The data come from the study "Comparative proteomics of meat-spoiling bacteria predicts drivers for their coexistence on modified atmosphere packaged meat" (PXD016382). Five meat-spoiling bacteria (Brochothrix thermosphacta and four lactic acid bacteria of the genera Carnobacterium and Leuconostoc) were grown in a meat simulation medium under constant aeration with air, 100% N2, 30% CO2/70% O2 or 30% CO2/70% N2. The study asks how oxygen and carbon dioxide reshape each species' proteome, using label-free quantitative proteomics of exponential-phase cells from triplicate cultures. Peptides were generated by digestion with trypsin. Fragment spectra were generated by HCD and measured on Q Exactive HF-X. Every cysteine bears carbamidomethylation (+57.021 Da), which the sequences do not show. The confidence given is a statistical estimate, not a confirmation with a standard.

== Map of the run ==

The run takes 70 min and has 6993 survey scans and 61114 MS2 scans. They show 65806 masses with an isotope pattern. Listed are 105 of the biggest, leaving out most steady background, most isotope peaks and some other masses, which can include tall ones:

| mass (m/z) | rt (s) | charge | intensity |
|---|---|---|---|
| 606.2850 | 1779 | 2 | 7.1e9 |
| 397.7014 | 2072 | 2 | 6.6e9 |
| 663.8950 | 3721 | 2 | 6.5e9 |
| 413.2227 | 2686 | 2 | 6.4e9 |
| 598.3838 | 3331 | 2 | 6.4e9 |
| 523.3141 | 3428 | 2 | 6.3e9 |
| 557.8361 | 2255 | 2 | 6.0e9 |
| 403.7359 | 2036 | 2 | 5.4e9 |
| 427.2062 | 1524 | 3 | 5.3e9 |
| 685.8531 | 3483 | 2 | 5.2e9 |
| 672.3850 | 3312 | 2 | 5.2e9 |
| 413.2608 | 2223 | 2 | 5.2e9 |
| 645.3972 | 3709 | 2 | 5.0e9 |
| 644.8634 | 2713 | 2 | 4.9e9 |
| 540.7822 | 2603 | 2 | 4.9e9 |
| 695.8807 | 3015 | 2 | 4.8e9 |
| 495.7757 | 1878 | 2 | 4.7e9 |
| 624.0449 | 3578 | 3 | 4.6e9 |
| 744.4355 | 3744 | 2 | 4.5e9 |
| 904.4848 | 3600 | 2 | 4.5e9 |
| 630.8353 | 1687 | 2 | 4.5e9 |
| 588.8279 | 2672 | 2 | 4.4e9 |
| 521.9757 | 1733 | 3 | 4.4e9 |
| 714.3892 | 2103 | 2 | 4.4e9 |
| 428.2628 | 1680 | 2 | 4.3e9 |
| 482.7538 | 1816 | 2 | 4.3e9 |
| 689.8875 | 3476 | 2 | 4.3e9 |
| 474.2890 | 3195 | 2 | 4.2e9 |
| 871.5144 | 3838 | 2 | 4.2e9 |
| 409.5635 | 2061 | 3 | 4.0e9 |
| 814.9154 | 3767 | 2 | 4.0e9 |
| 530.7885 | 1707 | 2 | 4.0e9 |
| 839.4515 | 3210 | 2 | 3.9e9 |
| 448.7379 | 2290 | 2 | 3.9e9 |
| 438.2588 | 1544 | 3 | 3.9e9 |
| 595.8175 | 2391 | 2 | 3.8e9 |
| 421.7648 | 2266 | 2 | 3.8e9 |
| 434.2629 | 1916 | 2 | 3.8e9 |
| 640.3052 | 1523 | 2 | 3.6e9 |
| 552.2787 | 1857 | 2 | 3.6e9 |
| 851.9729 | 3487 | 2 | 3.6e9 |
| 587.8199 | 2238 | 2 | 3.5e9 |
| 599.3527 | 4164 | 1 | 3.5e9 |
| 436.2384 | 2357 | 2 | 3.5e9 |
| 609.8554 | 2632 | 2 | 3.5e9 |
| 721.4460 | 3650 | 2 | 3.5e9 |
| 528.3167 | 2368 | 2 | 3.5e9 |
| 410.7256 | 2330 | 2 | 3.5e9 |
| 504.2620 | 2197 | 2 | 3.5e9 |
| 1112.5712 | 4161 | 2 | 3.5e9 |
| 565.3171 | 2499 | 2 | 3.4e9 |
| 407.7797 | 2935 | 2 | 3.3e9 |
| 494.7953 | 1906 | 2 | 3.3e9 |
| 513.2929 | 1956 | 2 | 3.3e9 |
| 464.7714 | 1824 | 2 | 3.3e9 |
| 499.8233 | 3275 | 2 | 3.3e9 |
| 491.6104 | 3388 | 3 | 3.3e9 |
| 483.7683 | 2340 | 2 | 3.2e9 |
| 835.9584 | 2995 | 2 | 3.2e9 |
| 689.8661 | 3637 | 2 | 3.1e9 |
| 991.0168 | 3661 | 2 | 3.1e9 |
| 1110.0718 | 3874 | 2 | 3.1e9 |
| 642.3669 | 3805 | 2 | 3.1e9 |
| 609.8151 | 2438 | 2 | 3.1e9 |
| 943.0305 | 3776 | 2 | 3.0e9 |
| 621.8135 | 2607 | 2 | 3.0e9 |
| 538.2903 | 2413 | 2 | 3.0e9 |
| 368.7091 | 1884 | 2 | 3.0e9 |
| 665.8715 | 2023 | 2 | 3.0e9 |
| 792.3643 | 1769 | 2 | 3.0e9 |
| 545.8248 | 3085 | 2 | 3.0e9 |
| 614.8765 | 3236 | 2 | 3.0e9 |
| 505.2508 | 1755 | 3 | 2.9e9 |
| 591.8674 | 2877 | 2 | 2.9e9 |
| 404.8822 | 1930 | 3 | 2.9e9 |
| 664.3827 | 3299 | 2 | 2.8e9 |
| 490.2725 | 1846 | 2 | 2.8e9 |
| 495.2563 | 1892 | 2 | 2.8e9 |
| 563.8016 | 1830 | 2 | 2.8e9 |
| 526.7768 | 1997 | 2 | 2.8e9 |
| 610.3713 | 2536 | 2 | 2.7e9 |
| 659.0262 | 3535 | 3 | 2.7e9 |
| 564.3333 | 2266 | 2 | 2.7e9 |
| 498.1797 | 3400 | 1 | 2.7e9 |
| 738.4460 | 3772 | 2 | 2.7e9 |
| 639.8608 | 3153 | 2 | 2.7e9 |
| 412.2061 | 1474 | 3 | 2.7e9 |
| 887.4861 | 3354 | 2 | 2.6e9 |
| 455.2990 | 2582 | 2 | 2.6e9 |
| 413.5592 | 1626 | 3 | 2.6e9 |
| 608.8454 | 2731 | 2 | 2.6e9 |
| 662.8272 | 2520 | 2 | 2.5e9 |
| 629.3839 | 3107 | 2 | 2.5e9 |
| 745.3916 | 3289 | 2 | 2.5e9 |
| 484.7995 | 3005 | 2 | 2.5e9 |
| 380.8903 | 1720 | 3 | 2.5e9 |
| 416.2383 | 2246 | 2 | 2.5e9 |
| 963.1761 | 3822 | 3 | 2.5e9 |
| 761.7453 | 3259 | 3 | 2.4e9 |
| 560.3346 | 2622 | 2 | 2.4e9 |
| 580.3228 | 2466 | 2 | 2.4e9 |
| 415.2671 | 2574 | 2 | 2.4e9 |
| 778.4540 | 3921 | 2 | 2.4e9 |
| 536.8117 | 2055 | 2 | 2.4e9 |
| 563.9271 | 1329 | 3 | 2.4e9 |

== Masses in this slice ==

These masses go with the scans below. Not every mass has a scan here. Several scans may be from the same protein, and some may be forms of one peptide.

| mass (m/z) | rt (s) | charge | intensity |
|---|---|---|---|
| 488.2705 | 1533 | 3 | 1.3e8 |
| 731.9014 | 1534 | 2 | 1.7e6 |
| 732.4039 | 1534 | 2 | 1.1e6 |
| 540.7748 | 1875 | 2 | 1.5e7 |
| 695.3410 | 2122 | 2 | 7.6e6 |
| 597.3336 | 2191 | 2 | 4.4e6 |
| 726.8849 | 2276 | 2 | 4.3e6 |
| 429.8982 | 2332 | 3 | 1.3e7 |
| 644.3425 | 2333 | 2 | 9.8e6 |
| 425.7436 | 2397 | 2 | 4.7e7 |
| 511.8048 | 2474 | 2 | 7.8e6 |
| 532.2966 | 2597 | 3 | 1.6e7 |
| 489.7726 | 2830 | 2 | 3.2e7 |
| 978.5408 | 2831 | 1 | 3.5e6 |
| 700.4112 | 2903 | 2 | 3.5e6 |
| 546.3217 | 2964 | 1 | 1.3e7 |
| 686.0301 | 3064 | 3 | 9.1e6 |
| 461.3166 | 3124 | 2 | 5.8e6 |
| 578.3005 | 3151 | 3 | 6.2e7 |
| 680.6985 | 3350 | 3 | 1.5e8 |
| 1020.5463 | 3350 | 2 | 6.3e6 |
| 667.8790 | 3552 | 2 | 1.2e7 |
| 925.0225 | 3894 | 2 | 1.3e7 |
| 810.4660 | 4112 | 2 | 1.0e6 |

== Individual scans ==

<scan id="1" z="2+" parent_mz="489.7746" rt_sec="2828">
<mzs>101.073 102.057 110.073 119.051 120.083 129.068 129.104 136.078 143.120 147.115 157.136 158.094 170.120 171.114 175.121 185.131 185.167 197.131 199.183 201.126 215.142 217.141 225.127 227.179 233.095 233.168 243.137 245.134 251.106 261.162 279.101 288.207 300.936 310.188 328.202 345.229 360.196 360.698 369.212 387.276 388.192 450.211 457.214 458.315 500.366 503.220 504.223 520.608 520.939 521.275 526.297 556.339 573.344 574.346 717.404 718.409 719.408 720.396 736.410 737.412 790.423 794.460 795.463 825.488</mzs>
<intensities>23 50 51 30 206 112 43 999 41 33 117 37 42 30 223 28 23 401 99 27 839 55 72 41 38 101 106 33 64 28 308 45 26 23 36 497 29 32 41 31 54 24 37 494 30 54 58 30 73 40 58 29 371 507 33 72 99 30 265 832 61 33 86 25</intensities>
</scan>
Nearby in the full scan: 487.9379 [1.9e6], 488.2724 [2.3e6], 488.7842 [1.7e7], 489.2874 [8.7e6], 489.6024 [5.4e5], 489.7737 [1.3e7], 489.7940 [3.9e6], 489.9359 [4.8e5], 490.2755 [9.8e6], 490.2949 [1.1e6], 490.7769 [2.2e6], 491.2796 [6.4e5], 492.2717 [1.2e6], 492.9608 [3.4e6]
Putative peptide: EIYDLGIR
Estimated confidence: 0.99
What each peak is:
| m/z | ion |
|---|---|
| 175.12 | y1+ +R |
| 288.21 | y2+ +I |
| 345.23 | y3+ +G |
| 458.32 | y4+ +L |
| 573.34 | y5+ +D |
| 736.41 | y6+ +Y |
| 243.14 | b2+ +EI |
| 158.09 | y1-NH3+ |
| 328.20 | y3-NH3+ |
| 360.20 | y6-NH3++ |
| 225.13 | b2-H2O+ |
| 388.19 | b3-H2O+ |
| 503.22 | b4-H2O+ |
| 102.06 | a1+ |
| 215.14 | a2+ |
| 143.12 | internal-LG-CO |
| 171.11 | internal-LG |
| 251.11 | internal-YD-CO |
| 279.10 | internal-YD |
| 136.08 | immonium Y |

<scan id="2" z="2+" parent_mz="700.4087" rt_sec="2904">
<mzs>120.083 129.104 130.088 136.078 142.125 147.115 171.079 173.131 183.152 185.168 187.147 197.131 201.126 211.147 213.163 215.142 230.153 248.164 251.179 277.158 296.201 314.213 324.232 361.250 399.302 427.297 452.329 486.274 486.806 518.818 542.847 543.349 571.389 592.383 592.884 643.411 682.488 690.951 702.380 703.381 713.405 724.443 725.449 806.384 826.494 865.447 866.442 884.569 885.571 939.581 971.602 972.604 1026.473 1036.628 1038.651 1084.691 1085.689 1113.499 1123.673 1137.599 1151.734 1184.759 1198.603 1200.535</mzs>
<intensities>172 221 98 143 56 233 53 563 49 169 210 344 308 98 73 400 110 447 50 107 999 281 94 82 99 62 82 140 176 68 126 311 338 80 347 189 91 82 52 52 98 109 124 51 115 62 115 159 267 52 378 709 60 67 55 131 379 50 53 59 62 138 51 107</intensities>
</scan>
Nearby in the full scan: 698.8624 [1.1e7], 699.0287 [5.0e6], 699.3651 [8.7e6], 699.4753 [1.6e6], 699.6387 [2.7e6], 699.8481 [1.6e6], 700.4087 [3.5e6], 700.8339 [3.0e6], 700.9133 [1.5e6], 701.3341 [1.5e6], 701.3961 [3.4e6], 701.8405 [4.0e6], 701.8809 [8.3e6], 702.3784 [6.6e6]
Putative peptide: YLSPLIVQPNQK
Estimated confidence: 0.90
What each peak is:
| m/z | ion |
|---|---|
| 147.12 | y1+ +K |
| 486.27 | y4+ +PNQ |
| 713.41 | y6+ +VQ |
| 826.49 | y7+ +I |
| 939.58 | y8+ +L |
| 1036.63 | y9+ +P |
| 518.82 | y9++ |
| 277.16 | b2+ +YL |
| 129.10 | y1-H2O+ |
| 130.09 | y1-NH3+ |
| 136.08 | immonium Y |

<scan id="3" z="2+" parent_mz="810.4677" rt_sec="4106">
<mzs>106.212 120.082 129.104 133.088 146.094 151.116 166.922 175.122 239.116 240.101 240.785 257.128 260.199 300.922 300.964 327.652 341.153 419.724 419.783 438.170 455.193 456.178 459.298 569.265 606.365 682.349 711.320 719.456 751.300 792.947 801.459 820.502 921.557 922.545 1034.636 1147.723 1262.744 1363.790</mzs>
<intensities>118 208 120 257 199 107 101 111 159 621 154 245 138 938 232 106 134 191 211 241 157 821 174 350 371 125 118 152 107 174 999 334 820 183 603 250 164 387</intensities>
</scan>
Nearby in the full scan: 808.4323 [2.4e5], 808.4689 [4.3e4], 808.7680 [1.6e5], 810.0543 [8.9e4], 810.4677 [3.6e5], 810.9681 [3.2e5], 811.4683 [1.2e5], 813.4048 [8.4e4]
Putative peptide: QQTDLLTTIFAQLK
Estimated confidence: 0.99
What each peak is:
| m/z | ion |
|---|---|
| 260.20 | y2+ +LK |
| 459.30 | y4+ +AQ |
| 606.37 | y5+ +F |
| 719.46 | y6+ +I |
| 820.50 | y7+ +T |
| 921.56 | y8+ +T |
| 1034.64 | y9+ +L |
| 1147.72 | y10+ +L |
| 1262.74 | y11+ +D |
| 1363.79 | y12+ +T |
| 257.13 | b2+ +QQ |
| 129.10 | y1-H2O+ |
| 239.12 | b2-H2O+ |
| 240.10 | b2-NH3+ |
| 341.15 | b3-NH3+ |
| 455.19 | b4-H2O+ |
| 456.18 | b4-NH3+ |
| 569.27 | b5-NH3+ |
| 682.35 | b6-NH3+ |
| 801.46 | p-H2O++ |
| 120.08 | immonium F |

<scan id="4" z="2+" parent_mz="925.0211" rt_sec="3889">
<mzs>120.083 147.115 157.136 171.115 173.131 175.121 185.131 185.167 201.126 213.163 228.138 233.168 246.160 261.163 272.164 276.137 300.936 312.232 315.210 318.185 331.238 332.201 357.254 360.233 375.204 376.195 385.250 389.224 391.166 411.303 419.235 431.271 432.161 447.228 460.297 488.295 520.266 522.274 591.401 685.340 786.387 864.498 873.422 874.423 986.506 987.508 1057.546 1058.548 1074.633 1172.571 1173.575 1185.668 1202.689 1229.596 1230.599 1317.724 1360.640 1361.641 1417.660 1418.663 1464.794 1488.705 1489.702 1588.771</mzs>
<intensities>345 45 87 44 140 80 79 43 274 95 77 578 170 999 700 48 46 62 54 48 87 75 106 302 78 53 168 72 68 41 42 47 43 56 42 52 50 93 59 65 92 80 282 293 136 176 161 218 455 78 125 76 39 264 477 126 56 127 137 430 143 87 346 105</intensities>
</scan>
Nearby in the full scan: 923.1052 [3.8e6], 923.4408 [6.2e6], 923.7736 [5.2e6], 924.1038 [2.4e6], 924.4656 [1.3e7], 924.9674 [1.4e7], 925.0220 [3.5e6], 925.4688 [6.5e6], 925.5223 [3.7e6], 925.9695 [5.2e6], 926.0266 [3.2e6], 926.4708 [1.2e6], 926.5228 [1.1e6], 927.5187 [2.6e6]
Putative peptide: SIAIFDQPISADFIALK
Estimated confidence: 0.99
What each peak is:
| m/z | ion |
|---|---|
| 147.12 | y1+ +K |
| 331.24 | y3+ +AL |
| 864.50 | y8+ |
| 1074.63 | y10+ +PI |
| 1202.69 | y11+ +Q |
| 1317.72 | y12+ +D |
| 1464.79 | y13+ +F |
| 201.13 | b2+ +SI |
| 272.16 | b3+ +A |
| 385.25 | b4+ +I |
| 1185.67 | y11-NH3+ |
| 173.13 | a2+ |
| 357.25 | a4+ |
| 332.20 | internal-AIF |
| 391.17 | internal-FDQ |
| 447.23 | internal-AIFD |
| 120.08 | immonium F |
Probable co-eluting peptide: FLVAGMGDALSTYFEAR, charge 2, m/z 924.47; its peaks: y1+ 175.12, y2+ 246.16, b2+ 261.16, b3+ 360.23, y3+ 375.20, b4+ 431.27, b5+ 488.30, y4+ 522.27, y5+ 685.34, y6+ 786.39, y7+ 873.42, y8+ 986.51, y9+ 1057.55, y10+ 1172.57, y11+ 1229.60, y12+ 1360.64, y13+ 1417.66, y14+ 1488.71

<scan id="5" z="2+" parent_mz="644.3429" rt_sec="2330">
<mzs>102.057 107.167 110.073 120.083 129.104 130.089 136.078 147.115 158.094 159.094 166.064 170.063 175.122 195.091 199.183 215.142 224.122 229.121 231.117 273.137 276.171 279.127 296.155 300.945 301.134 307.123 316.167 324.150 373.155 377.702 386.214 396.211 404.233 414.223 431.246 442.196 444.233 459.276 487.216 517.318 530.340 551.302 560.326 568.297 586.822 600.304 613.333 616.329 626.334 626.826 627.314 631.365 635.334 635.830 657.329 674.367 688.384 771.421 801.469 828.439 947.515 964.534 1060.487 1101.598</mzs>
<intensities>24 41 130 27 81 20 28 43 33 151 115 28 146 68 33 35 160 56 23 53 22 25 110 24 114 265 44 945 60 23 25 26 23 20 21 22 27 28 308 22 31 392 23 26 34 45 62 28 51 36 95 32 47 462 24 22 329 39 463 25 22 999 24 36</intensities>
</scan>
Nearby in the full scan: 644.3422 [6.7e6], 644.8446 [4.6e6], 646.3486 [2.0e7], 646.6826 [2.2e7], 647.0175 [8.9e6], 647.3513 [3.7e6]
Putative peptide: WHYIGNLQTR
Estimated confidence: 0.99
What each peak is:
| m/z | ion |
|---|---|
| 175.12 | y1+ +R |
| 276.17 | y2+ +T |
| 404.23 | y3+ +Q |
| 517.32 | y4+ +L |
| 631.37 | y5+ +N |
| 688.38 | y6+ +G |
| 801.47 | y7+ +I |
| 964.53 | y8+ +Y |
| 1101.60 | y9+ +H |
| 551.30 | y9++ |
| 324.15 | b2+ +WH |
| 487.22 | b3+ +Y |
| 600.30 | b4+ +I |
| 657.33 | b5+ +G |
| 158.09 | y1-NH3+ |
| 947.52 | y8-NH3+ |
| 296.16 | a2+ |
| 635.33 | p-H2O++ |
| 635.83 | p-NH3++ |
| 273.14 | internal-HY-CO |
| 301.13 | internal-HY |
| 414.22 | internal-HYI |
| 110.07 | immonium H |
| 136.08 | immonium Y |
| 159.09 | immonium W |

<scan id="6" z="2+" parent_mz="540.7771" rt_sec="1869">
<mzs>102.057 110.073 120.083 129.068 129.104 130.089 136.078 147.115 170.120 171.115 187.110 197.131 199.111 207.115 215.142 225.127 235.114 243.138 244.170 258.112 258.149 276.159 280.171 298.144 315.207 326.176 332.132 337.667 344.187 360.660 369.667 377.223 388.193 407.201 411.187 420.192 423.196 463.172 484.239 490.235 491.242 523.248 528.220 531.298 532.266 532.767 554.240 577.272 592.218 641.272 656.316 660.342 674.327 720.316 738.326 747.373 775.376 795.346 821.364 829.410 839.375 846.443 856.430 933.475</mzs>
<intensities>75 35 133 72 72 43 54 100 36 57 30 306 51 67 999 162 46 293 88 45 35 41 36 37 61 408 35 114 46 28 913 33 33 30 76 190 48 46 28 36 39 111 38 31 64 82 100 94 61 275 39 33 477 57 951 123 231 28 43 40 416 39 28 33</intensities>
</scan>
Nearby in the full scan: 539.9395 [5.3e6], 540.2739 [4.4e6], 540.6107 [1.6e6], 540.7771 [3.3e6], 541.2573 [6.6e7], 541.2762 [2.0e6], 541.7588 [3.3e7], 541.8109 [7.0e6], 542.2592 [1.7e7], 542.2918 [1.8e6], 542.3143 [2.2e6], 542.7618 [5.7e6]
Putative peptide: FSVSEANQAK
Estimated confidence: 0.90
What each peak is:
| m/z | ion |
|---|---|
| 147.12 | y1+ +K |
| 531.30 | y5+ |
| 660.34 | y6+ +E |
| 747.37 | y7+ +S |
| 846.44 | y8+ +V |
| 933.48 | y9+ +S |
| 235.11 | b2+ +FS |
| 129.10 | y1-H2O+ |
| 130.09 | y1-NH3+ |
| 829.41 | y8-NH3+ |
| 207.12 | a2+ |
| 532.27 | p-NH3++ |
| 102.06 | immonium E |
| 120.08 | immonium F |
| 532.77 | p-NH3++ 13C |
Probable co-eluting peptide: EITPSM(ox)MEK, charge 2, m/z 541.26; its peaks: b2+ 243.14, y2+ 276.16, b3+ 344.19, y3+ 407.20, y4+ 554.24, y5+ 641.27, y6+ 738.33, y7+ 839.38

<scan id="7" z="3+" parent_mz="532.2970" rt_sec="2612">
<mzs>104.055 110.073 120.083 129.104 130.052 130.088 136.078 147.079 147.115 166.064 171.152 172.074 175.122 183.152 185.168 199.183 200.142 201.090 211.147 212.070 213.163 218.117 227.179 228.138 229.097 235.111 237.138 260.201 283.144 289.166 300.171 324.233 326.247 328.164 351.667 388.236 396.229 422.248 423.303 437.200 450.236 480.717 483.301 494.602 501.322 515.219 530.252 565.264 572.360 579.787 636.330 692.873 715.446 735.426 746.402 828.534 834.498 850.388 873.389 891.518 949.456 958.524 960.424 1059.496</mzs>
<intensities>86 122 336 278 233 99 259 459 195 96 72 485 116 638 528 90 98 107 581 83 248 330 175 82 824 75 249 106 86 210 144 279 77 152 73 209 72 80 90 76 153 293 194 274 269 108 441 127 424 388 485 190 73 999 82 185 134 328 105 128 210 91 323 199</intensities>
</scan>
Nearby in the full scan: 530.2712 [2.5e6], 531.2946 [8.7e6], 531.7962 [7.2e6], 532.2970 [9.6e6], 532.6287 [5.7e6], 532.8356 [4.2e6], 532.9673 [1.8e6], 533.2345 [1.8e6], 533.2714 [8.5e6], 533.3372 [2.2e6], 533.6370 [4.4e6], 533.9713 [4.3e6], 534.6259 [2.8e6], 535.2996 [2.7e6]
Putative peptide: IPLLVVSGNHDSSTR
Estimated confidence: 0.99
What each peak is:
| m/z | ion |
|---|---|
| 175.12 | y1+ +R |
| 450.24 | y4+ +SST |
| 565.26 | y5+ +D |
| 351.67 | y6++ +H |
| 873.39 | y8+ +GN |
| 437.20 | y8++ |
| 960.42 | y9+ +S |
| 480.72 | y9++ |
| 1059.50 | y10+ +V |
| 530.25 | y10++ |
| 579.79 | y11++ +V |
| 636.33 | y12++ +L |
| 692.87 | y13++ +L |
| 494.60 | y14+++ +P |
| 211.15 | b2+ +IP |
| 324.23 | b3+ +L |
| 183.15 | a2+ |
| 326.25 | internal-LLV |
| 423.30 | internal-PLLV |
| 110.07 | immonium H |
Probable co-eluting peptide: NGGVYALVGGR, charge 2, m/z 531.80; its peaks: b2+ 172.07, b3+ 229.10, y3+ 289.17, b4+ 328.16, y4+ 388.24, y5+ 501.32, y6+ 572.36, y7+ 735.43, y8+ 834.50, y9+ 891.52

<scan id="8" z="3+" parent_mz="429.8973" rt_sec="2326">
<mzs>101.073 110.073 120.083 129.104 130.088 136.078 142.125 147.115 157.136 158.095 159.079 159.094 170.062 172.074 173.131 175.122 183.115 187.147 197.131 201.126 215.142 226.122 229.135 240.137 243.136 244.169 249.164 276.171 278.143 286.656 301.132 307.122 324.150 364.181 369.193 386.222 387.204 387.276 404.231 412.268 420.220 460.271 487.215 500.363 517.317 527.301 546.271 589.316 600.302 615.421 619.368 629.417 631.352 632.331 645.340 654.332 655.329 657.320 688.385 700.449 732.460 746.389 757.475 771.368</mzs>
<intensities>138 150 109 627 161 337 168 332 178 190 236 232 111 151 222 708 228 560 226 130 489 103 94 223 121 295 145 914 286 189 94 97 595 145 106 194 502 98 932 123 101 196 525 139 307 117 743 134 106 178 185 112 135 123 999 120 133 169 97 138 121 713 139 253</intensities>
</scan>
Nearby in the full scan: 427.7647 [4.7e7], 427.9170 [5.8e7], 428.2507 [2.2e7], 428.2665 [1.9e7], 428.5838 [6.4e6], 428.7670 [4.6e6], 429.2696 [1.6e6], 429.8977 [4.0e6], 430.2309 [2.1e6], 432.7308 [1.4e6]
Same neutral mass as scan 5, at another charge and at about the same time. Shared peaks include that scan's b3+, b4+, b5+, y1+, y2+, y3+, y4+ and y6+.
Putative peptide: WHYIGNLQTR
Estimated confidence: 0.99
What each peak is:
| m/z | ion |
|---|---|
| 175.12 | y1+ +R |
| 276.17 | y2+ +T |
| 404.23 | y3+ +Q |
| 517.32 | y4+ +L |
| 688.39 | y6+ +GN |
| 324.15 | b2+ +WH |
| 487.22 | b3+ +Y |
| 600.30 | b4+ +I |
| 657.32 | b5+ +G |
| 771.37 | b6+ +N |
| 158.10 | y1-NH3+ |
| 386.22 | y3-H2O+ |
| 387.20 | y3-NH3+ |
| 101.07 | immonium Q |
| 110.07 | immonium H |
| 136.08 | immonium Y |
| 159.09 | immonium W |

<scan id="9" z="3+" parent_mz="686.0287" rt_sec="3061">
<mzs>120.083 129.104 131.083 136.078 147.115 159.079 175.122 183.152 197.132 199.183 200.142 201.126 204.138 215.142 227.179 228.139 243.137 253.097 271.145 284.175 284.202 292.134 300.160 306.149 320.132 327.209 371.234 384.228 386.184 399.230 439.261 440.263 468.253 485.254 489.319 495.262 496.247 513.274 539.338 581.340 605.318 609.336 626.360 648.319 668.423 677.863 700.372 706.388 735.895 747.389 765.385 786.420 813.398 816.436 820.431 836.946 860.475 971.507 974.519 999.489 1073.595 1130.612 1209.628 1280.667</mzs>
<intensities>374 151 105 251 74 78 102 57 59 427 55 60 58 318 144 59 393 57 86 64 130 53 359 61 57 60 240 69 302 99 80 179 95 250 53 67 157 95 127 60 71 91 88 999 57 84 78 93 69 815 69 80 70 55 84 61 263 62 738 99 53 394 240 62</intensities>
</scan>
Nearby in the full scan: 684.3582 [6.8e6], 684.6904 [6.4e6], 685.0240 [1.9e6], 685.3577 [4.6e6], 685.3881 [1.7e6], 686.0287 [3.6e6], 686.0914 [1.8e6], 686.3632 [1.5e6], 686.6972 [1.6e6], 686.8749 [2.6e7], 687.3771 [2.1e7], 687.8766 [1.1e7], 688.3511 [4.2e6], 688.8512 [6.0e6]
Putative peptide: IIGLM(ox)TMAPIDADEATIHK
Estimated confidence: 0.50
Lower-ranked matches: IIGLMTM(ox)APIDADEATIHK [0.40]
Localization is not certain.
What each peak is, assuming the first:
| m/z | ion |
|---|---|
| 147.12 | y1+ +K |
| 284.18 | y2+ +H |
| 999.49 | y9+ |
| 1209.63 | y11+ +PI |
| 605.32 | y11++ |
| 1280.67 | y12+ +A |
| 227.18 | b2+ +II |
| 284.20 | b3+ +G |
| 129.10 | y1-H2O+ |
| 199.18 | a2+ |

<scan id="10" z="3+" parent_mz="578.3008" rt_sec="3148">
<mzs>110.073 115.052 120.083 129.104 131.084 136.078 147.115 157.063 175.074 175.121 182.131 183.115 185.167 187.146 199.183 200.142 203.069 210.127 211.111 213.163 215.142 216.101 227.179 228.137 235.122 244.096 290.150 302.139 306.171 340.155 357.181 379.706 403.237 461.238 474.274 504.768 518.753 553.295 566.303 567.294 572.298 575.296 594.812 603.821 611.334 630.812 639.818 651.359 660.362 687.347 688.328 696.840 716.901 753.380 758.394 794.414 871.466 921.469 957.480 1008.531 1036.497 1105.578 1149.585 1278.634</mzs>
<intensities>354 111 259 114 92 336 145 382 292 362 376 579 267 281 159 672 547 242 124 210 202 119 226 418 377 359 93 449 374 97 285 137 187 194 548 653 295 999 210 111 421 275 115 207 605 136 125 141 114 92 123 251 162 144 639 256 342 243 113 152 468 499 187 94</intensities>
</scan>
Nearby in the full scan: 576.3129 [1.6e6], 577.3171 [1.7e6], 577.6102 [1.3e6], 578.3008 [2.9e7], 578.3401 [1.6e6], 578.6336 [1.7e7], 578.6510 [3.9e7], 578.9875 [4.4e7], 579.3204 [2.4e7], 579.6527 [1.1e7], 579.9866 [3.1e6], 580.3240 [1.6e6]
Putative peptide: QVINEIDYFHALDR
Estimated confidence: 0.99
What each peak is:
| m/z | ion |
|---|---|
| 175.12 | y1+ +R |
| 290.15 | y2+ +D |
| 403.24 | y3+ +L |
| 474.27 | y4+ +A |
| 611.33 | y5+ +H |
| 306.17 | y5++ |
| 379.71 | y6++ +F |
| 921.47 | y7+ +Y |
| 461.24 | y7++ |
| 1036.50 | y8+ +D |
| 518.75 | y8++ |
| 1149.59 | y9+ +I |
| 575.30 | y9++ |
| 1278.63 | y10+ +E |
| 639.82 | y10++ |
| 696.84 | y11++ +N |
| 753.38 | y12++ +I |
| 228.14 | b2+ +QV |
| 630.81 | y10-H2O++ |
| 688.33 | y11-NH3++ |
| 210.13 | b2-H2O+ |
| 211.11 | b2-NH3+ |
| 566.30 | b5-H2O+ |
| 794.41 | b7-H2O+ |
| 957.48 | b8-H2O+ |
| 200.14 | a2+ |
| 572.30 | p-H2O+++ |
| 185.17 | internal-VI-CO |
| 213.16 | internal-VI |
| 216.10 | internal-NE-CO |
| 244.10 | internal-NE |
| 357.18 | internal-INE |
| 110.07 | immonium H |
| 120.08 | immonium F |
| 136.08 | immonium Y |

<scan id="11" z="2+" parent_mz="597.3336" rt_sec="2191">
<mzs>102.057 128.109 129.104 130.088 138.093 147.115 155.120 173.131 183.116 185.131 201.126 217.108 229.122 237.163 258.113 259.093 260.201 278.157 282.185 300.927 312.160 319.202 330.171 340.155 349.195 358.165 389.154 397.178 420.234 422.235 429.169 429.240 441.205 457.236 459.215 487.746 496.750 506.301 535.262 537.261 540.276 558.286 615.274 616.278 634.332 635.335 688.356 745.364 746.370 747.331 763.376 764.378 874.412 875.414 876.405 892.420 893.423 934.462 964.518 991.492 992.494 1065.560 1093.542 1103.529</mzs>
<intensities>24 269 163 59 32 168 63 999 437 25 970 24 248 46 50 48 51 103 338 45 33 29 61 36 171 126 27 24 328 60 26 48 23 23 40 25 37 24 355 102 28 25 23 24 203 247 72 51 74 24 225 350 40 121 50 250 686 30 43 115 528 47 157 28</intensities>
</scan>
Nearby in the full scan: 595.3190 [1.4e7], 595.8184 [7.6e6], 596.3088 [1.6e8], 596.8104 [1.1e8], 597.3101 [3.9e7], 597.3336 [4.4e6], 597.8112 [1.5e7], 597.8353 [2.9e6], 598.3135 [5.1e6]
Putative peptide: KTYLPDTDIK
Estimated confidence: 0.90
What each peak is:
| m/z | ion |
|---|---|
| 147.12 | y1+ +K |
| 260.20 | y2+ +I |
| 688.36 | y6+ |
| 964.52 | y8+ +YL |
| 1065.56 | y9+ +T |
| 506.30 | b4+ |
| 934.46 | b8+ |
| 129.10 | y1-H2O+ |
| 130.09 | y1-NH3+ |
| 459.22 | b8-NH3++ |

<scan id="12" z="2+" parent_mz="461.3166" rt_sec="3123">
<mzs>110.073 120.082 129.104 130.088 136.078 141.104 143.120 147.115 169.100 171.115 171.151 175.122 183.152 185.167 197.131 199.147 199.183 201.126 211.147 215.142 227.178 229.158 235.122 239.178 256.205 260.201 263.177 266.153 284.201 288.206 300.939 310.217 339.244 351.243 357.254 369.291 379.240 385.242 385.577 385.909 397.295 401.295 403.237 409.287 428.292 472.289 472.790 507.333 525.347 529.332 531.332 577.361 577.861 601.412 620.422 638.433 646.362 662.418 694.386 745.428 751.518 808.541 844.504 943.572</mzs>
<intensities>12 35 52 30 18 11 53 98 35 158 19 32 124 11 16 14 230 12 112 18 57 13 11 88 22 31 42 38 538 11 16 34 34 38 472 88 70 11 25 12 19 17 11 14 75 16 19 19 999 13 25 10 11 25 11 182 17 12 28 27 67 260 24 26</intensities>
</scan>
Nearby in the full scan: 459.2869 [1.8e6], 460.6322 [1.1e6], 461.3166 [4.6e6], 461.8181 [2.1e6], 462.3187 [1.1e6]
Putative peptide: LGLIPAPIK
Estimated confidence: 0.99
What each peak is:
| m/z | ion |
|---|---|
| 147.12 | y1+ +K |
| 260.20 | y2+ +I |
| 357.25 | y3+ +P |
| 428.29 | y4+ +A |
| 525.35 | y5+ +P |
| 263.18 | y5++ |
| 638.43 | y6+ +I |
| 751.52 | y7+ +L |
| 808.54 | y8+ +G |
| 171.12 | b2+ +LG |
| 284.20 | b3+ +L |
| 129.10 | y1-H2O+ |
| 130.09 | y1-NH3+ |
| 339.24 | y3-H2O+ |
| 143.12 | a2+ |
| 256.21 | a3+ |
| 141.10 | internal-PA-CO |
| 169.10 | internal-PA |
| 183.15 | internal-IP-CO |
| 199.18 | internal-LI-CO |
| 211.15 | internal-IP |
| 227.18 | internal-LI |
| 266.15 | internal-PAP |
| 379.24 | internal-IPAP |

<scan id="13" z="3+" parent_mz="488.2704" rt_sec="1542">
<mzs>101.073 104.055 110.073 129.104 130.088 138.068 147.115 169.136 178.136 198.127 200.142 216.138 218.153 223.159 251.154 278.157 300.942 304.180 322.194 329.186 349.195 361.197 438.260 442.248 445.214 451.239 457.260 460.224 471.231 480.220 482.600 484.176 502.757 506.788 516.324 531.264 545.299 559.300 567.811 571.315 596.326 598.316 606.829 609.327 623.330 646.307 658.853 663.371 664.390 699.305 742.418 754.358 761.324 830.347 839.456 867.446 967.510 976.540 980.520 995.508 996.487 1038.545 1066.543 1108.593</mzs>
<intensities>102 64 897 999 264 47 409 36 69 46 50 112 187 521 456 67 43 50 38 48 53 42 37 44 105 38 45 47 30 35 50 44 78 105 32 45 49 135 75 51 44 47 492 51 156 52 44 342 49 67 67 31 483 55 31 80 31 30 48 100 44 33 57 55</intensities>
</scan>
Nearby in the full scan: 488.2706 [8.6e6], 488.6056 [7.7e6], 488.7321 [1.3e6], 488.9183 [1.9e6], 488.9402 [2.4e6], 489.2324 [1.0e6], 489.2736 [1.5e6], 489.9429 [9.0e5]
Putative peptide: HLAENRPEGLQAK
Estimated confidence: 0.99
What each peak is:
| m/z | ion |
|---|---|
| 147.12 | y1+ +K |
| 218.15 | y2+ +A |
| 516.32 | y5+ +GLQ |
| 742.42 | y7+ +PE |
| 506.79 | y9++ +NR |
| 571.32 | y10++ +E |
| 606.83 | y11++ +A |
| 663.37 | y12++ +L |
| 251.15 | b2+ +HL |
| 322.19 | b3+ +A |
| 451.24 | b4+ +E |
| 361.20 | b6++ +NR |
| 502.76 | b9++ +PEG |
| 559.30 | b10++ +L |
| 623.33 | b11++ +Q |
| 658.85 | b12++ +A |
| 129.10 | y1-H2O+ |
| 130.09 | y1-NH3+ |
| 200.14 | y2-H2O+ |
| 329.19 | y3-NH3+ |
| 598.32 | y11-NH3++ |
| 304.18 | b3-H2O+ |
| 223.16 | a2+ |
| 482.60 | p-NH3+++ |
| 101.07 | immonium Q |
| 110.07 | immonium H |

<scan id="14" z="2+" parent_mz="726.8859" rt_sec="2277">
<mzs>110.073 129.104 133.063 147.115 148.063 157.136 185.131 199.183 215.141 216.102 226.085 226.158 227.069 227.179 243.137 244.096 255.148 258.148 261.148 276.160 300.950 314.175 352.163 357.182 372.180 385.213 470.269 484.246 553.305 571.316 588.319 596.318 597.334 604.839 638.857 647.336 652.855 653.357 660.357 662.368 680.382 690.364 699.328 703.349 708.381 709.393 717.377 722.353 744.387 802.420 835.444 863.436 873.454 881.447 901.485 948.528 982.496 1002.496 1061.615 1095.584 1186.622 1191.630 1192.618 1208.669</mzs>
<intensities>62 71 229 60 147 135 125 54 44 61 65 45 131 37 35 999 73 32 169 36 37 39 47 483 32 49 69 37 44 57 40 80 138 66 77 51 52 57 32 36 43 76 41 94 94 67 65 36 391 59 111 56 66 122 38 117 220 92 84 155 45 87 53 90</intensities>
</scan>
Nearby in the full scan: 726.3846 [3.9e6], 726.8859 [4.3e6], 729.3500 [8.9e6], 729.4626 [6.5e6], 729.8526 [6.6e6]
Putative peptide: DQLLTHPKEELE picked at isotope +1
Estimated confidence: 0.99
What each peak is:
| m/z | ion |
|---|---|
| 148.06 | y1+ +E |
| 261.15 | y2+ +L |
| 647.34 | y5+ +KEE |
| 744.39 | y6+ +P |
| 881.45 | y7+ +H |
| 982.50 | y8+ +T |
| 1095.58 | y9+ +L |
| 1208.67 | y10+ +L |
| 604.84 | y10++ |
| 244.10 | b2+ +DQ |
| 357.18 | b3+ +L |
| 470.27 | b4+ +L |
| 571.32 | b5+ +T |
| 708.38 | b6+ +H |
| 596.32 | b10++ |
| 652.86 | b11++ +L |
| 243.14 | y2-H2O+ |
| 372.18 | y3-H2O+ |
| 863.44 | y7-H2O+ |
| 660.36 | y11-NH3++ |
| 226.09 | b2-H2O+ |
| 227.07 | b2-NH3+ |
| 553.31 | b5-H2O+ |
| 690.36 | b6-H2O+ |
| 216.10 | a2+ |
| 680.38 | a6+ |
| 717.38 | p-H2O++ |
| 199.18 | internal-LL-CO |
| 215.14 | internal-LT |
| 226.16 | internal-PK |
| 227.18 | internal-LL |
| 258.15 | internal-KE |
| 484.25 | internal-PKEE |
| 597.33 | internal-PKEEL |
| 110.07 | immonium H |
| 653.36 | b11++ 13C |

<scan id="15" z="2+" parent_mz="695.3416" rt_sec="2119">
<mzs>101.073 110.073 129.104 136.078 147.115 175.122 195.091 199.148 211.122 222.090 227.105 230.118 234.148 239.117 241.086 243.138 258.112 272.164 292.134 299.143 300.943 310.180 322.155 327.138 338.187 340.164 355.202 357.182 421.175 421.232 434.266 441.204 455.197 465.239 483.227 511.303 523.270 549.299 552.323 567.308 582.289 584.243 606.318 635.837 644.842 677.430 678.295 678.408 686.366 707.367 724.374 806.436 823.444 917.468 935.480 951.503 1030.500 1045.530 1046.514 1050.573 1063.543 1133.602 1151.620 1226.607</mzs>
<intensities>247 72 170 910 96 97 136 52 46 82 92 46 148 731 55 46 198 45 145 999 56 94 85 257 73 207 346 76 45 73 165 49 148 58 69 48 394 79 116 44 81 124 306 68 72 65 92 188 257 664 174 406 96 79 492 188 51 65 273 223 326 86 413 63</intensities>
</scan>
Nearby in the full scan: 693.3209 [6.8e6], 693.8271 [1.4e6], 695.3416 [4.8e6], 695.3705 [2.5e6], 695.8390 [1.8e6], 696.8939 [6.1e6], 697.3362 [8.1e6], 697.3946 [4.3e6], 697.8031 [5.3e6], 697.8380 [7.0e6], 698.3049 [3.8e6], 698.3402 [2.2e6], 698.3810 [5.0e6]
Putative peptide: YYQEVTGDSLSK
Estimated confidence: 0.99
What each peak is:
| m/z | ion |
|---|---|
| 147.12 | y1+ +K |
| 234.15 | y2+ +S |
| 434.27 | y4+ +SL |
| 549.30 | y5+ +D |
| 606.32 | y6+ +G |
| 707.37 | y7+ +T |
| 806.44 | y8+ +V |
| 935.48 | y9+ +E |
| 1063.54 | y10+ +Q |
| 1226.61 | y11+ +Y |
| 327.14 | b2+ +YY |
| 455.20 | b3+ +Q |
| 584.24 | b4+ +E |
| 129.10 | y1-H2O+ |
| 917.47 | y9-H2O+ |
| 1045.53 | y10-H2O+ |
| 1046.51 | y10-NH3+ |
| 523.27 | y10-H2O++ |
| 299.14 | a2+ |
| 230.12 | internal-QE-CO |
| 258.11 | internal-QE |
| 292.13 | internal-YQ |
| 357.18 | internal-QEV |
| 421.18 | internal-YQE |
| 101.07 | immonium Q |
| 136.08 | immonium Y |
Probable co-eluting peptide: THTVQVGDTLYR, charge 2, m/z 695.37; its peaks: y1+ 175.12, b2+ 239.12, y2+ 338.19, b3+ 340.16, y4+ 552.32, y6+ 724.37, y7+ 823.44, y8+ 951.50, y9+ 1050.57, y10+ 1151.62

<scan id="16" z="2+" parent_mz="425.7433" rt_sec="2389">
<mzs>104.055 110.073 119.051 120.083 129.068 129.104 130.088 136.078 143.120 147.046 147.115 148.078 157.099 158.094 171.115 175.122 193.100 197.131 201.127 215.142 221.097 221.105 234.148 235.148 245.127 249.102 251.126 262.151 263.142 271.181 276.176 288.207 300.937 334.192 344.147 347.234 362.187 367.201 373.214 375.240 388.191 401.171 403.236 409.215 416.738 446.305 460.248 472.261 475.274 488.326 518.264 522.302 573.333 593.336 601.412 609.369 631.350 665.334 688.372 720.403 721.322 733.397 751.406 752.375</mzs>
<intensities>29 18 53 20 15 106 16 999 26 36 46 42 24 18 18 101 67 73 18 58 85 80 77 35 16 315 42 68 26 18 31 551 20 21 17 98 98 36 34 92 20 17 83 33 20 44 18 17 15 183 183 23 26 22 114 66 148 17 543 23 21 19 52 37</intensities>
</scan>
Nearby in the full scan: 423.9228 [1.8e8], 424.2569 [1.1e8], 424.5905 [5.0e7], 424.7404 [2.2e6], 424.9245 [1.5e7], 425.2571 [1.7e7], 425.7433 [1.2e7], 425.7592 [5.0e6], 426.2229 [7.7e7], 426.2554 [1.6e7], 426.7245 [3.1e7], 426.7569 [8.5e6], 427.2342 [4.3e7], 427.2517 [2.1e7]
Putative peptide: VGTALFKD
Estimated confidence: 0.90
What each peak is:
| m/z | ion |
|---|---|
| 409.22 | y3+ +FKD |
| 522.30 | y4+ +L |
| 593.34 | y5+ +A |
| 751.41 | y7+ +GT |
| 157.10 | b2+ +VG |
| 733.40 | y7-H2O+ |
| 367.20 | y7-H2O++ |
| 129.10 | a2+ |
| 416.74 | p-H2O++ |
| 120.08 | immonium F |
Probable co-eluting peptide: MFLSPEK, charge 2, m/z 426.23; its peaks: y1+ 147.12, y3+ 373.21, y4+ 460.25, y5+ 573.33, y6+ 720.40

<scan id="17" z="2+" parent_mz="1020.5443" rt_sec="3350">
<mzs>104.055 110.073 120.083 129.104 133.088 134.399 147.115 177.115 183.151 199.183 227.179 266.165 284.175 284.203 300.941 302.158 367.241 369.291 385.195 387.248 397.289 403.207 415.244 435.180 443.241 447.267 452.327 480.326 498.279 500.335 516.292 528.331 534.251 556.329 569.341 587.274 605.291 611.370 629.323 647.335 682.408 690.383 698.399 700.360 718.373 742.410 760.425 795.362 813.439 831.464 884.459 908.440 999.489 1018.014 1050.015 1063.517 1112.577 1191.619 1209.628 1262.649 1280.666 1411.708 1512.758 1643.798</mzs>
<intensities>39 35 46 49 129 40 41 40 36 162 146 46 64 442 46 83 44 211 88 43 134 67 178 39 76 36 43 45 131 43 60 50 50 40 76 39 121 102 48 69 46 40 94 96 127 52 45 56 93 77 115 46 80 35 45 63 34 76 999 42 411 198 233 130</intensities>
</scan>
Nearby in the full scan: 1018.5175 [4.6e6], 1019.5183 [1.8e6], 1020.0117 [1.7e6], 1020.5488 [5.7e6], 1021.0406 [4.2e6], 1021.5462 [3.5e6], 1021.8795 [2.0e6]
Putative peptide: IIGLMTMAPIDADEATIHK
Estimated confidence: 0.99
What each peak is:
| m/z | ion |
|---|---|
| 147.12 | y1+ +K |
| 284.18 | y2+ +H |
| 569.34 | y5+ +ATI |
| 698.40 | y6+ +E |
| 884.46 | y8+ +AD |
| 999.49 | y9+ +D |
| 1112.58 | y10+ +I |
| 1209.63 | y11+ +P |
| 1280.67 | y12+ +A |
| 1411.71 | y13+ +M |
| 1512.76 | y14+ +T |
| 227.18 | b2+ +II |
| 284.20 | b3+ +G |
| 397.29 | b4+ +L |
| 528.33 | b5+ +M |
| 760.43 | b7+ +TM |
| 831.46 | b8+ +A |
| 129.10 | y1-H2O+ |
| 266.17 | y2-H2O+ |
| 1191.62 | y11-H2O+ |
| 1262.65 | y12-H2O+ |
| 611.37 | b6-H2O+ |
| 742.41 | b7-H2O+ |
| 813.44 | b8-H2O+ |
| 199.18 | a2+ |
| 369.29 | a4+ |
| 500.34 | a5+ |
| 302.16 | internal-GLM |
| 403.21 | internal-GLMT |
| 415.24 | internal-IGLM |
| 435.18 | internal-MTMA |
| 104.06 | immonium M |
| 110.07 | immonium H |

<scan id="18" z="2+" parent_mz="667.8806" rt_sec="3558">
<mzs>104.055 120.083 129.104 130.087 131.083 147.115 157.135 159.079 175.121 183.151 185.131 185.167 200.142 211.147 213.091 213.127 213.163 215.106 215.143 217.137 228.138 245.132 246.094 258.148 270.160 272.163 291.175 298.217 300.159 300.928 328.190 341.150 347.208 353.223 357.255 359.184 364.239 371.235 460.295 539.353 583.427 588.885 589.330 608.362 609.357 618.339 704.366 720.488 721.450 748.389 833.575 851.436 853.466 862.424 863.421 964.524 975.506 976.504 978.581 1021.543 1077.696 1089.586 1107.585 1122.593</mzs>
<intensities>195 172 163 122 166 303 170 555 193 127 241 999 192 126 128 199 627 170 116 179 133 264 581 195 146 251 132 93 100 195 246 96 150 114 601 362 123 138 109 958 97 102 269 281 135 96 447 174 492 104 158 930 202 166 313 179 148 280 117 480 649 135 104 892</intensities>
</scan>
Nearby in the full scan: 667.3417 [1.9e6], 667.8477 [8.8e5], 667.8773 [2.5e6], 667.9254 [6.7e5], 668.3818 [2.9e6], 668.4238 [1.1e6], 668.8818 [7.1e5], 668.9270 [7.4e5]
Putative peptide: VLTGLFDELTAR
Estimated confidence: 0.99
What each peak is:
| m/z | ion |
|---|---|
| 175.12 | y1+ +R |
| 347.21 | y3+ +TA |
| 460.30 | y4+ +L |
| 704.37 | y6+ +DE |
| 851.44 | y7+ +F |
| 964.52 | y8+ +L |
| 1021.54 | y9+ +G |
| 1122.59 | y10+ +T |
| 618.34 | y11++ +L |
| 213.16 | b2+ +VL |
| 371.24 | b4+ +TG |
| 1089.59 | b10+ |
| 353.22 | b4-H2O+ |
| 185.17 | a2+ |
| 272.16 | internal-LTG |
| 120.08 | immonium F |

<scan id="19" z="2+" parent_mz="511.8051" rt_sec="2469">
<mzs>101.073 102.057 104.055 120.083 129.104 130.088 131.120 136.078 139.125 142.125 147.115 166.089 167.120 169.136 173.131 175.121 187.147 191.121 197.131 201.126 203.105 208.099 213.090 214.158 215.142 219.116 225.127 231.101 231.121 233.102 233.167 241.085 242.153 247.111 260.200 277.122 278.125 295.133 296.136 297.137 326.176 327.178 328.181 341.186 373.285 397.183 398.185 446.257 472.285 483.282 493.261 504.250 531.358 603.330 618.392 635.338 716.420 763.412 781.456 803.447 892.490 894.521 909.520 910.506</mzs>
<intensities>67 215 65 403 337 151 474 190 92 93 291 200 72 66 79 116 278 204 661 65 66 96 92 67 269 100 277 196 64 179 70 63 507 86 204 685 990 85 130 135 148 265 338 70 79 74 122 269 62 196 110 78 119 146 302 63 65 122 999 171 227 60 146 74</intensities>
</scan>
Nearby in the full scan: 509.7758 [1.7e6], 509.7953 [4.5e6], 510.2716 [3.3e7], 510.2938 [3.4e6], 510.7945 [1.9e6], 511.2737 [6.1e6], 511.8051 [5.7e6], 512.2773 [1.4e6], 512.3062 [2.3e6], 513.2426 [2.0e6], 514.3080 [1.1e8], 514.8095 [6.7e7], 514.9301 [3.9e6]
Putative peptide: IQYSGTLLK
Estimated confidence: 0.98
What each peak is:
| m/z | ion |
|---|---|
| 147.12 | y1+ +K |
| 260.20 | y2+ +L |
| 373.29 | y3+ +L |
| 531.36 | y5+ +GT |
| 618.39 | y6+ +S |
| 781.46 | y7+ +Y |
| 909.52 | y8+ +Q |
| 242.15 | b2+ +IQ |
| 763.41 | b7+ |
| 129.10 | y1-H2O+ |
| 130.09 | y1-NH3+ |
| 892.49 | y8-NH3+ |
| 446.26 | y8-H2O++ |
| 225.13 | b2-NH3+ |
| 214.16 | a2+ |
| 101.07 | immonium Q |
| 136.08 | immonium Y |

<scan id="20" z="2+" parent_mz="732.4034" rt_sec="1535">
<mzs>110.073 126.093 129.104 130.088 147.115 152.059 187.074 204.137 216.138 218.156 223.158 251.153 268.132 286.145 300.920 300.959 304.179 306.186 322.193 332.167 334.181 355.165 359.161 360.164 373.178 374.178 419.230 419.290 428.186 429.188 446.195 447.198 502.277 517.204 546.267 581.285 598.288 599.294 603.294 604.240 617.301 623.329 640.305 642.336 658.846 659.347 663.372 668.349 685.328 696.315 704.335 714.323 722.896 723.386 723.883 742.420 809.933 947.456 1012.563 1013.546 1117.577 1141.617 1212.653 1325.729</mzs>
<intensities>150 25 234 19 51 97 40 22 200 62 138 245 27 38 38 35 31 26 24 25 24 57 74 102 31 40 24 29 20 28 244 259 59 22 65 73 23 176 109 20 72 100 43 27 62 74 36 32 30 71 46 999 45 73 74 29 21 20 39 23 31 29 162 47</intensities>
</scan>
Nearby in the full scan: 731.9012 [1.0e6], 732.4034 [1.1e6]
Putative peptide: HLAENRPEGLQAK picked at isotope +1
Estimated confidence: 0.99
What each peak is:
| m/z | ion |
|---|---|
| 147.12 | y1+ +K |
| 218.16 | y2+ +A |
| 742.42 | y7+ |
| 1012.56 | y9+ +NR |
| 1141.62 | y10+ +E |
| 1212.65 | y11+ +A |
| 1325.73 | y12+ +L |
| 663.37 | y12++ |
| 251.15 | b2+ +HL |
| 322.19 | b3+ +A |
| 1117.58 | b10+ |
| 623.33 | b11++ +Q |
| 658.85 | b12++ +A |
| 129.10 | y1-H2O+ |
| 130.09 | y1-NH3+ |
| 304.18 | b3-H2O+ |
| 223.16 | a2+ |
| 722.90 | p-H2O++ |
| 723.39 | p-NH3++ |
| 110.07 | immonium H |
| 659.35 | b12++ 13C |
| 723.88 | p-NH3++ 13C |

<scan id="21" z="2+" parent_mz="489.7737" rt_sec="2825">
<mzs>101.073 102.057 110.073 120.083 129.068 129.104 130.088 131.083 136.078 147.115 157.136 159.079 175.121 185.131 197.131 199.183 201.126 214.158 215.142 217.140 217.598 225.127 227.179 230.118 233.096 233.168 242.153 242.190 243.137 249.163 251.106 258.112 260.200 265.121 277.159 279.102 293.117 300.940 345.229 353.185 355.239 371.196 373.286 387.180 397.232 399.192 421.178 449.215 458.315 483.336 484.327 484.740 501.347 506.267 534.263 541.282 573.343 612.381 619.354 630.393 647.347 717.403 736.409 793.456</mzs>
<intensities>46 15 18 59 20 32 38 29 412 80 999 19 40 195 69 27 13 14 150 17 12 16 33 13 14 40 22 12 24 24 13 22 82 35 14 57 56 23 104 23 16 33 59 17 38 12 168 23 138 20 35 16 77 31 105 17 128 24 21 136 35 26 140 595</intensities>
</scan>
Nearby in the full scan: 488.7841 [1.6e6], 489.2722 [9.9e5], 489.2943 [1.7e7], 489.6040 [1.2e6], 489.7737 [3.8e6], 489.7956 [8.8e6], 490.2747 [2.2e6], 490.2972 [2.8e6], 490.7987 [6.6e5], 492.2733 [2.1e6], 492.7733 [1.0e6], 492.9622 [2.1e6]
Same precursor as scan 1 and at about the same time. Recurring here: scan 1's b2+, y1+, y3+, y4+, y5+ and y6+.
Putative peptide: EIYDLGIR
Estimated confidence: 0.85
What each peak is:
| m/z | ion |
|---|---|
| 175.12 | y1+ +R |
| 345.23 | y3+ +GI |
| 458.32 | y4+ +L |
| 573.34 | y5+ +D |
| 736.41 | y6+ +Y |
| 243.14 | b2+ +EI |
| 225.13 | b2-H2O+ |
| 102.06 | a1+ |
| 215.14 | a2+ |
| 136.08 | immonium Y |

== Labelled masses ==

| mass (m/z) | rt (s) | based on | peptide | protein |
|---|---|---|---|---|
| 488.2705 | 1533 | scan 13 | HLAENRPEGLQAK | Pyridoxal phosphate homeostasis protein (A0A7Z8G497) |
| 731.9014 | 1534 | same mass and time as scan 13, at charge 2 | HLAENRPEGLQAK | Pyridoxal phosphate homeostasis protein (A0A7Z8G497) |
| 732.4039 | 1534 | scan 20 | HLAENRPEGLQAK picked at isotope +1 | Pyridoxal phosphate homeostasis protein (A0A7Z8G497) |
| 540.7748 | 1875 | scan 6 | FSVSEANQAK | sbcD |
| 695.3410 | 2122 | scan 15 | YYQEVTGDSLSK | sbcD |
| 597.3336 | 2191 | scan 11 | KTYLPDTDIK | Pyridoxal phosphate homeostasis protein (A0A7Z8G497) |
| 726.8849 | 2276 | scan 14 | DQLLTHPKEELE picked at isotope +1 | DUF1836 domain-containing protein (A0A2R7ZZ45) |
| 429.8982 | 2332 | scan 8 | WHYIGNLQTR | Pyridoxal phosphate homeostasis protein (A0A7Z8G497) |
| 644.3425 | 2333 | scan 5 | WHYIGNLQTR | Pyridoxal phosphate homeostasis protein (A0A7Z8G497) |
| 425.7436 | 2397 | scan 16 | VGTALFKD | Pyridoxal phosphate homeostasis protein (A0A7Z8G497) |
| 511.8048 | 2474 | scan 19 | IQYSGTLLK | sbcD |
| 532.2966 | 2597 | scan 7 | IPLLVVSGNHDSSTR | sbcD |
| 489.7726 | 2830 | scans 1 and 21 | EIYDLGIR | Pyridoxal phosphate homeostasis protein (A0A7Z8G497) |
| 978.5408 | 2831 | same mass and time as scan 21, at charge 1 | EIYDLGIR | Pyridoxal phosphate homeostasis protein (A0A7Z8G497) |
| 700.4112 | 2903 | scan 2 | YLSPLIVQPNQK | DUF1836 domain-containing protein (A0A2R7ZZ45) |
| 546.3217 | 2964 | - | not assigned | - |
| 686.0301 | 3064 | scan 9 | IIGLM(ox)TMAPIDADEATIHK (site uncertain) | Pyridoxal phosphate homeostasis protein (A0A7Z8G497) |
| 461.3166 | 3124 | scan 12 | LGLIPAPIK | DUF1836 domain-containing protein (A0A2R7ZZ45) |
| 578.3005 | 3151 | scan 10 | QVINEIDYFHALDR | Pyridoxal phosphate homeostasis protein (A0A7Z8G497) |
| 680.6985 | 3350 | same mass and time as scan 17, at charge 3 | IIGLMTMAPIDADEATIHK | Pyridoxal phosphate homeostasis protein (A0A7Z8G497) |
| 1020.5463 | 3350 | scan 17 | IIGLMTMAPIDADEATIHK | Pyridoxal phosphate homeostasis protein (A0A7Z8G497) |
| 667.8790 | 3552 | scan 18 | VLTGLFDELTAR | sbcD |
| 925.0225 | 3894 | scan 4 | SIAIFDQPISADFIALK | DUF1836 domain-containing protein (A0A2R7ZZ45) |
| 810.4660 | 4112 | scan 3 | QQTDLLTTIFAQLK | sbcD |

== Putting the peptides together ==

- Scans 1, 5, 8, 9, 10, 11, 13, 16, 17, 20 and 21: 7 peptides of Pyridoxal phosphate homeostasis protein (CKN69_12120, A0A7Z8G497). These scans cover residues 44-84, 88-101, 153-171 and 217-224 of its 224 residues.
- Scans 2, 4, 12 and 14: 4 peptides of DUF1836 domain-containing protein (CKN69_08585, A0A2R7ZZ45). These scans cover residues 43-54, 67-75, 141-157 and 178-189 of its 189 residues.
- Scans 3, 6, 7, 15, 18 and 19: 6 peptides of Nuclease SbcCD subunit D (sbcD, A0A2R7ZZT4). These scans cover residues 76-90, 222-240, 268-279 and 350-375 of its 383 residues.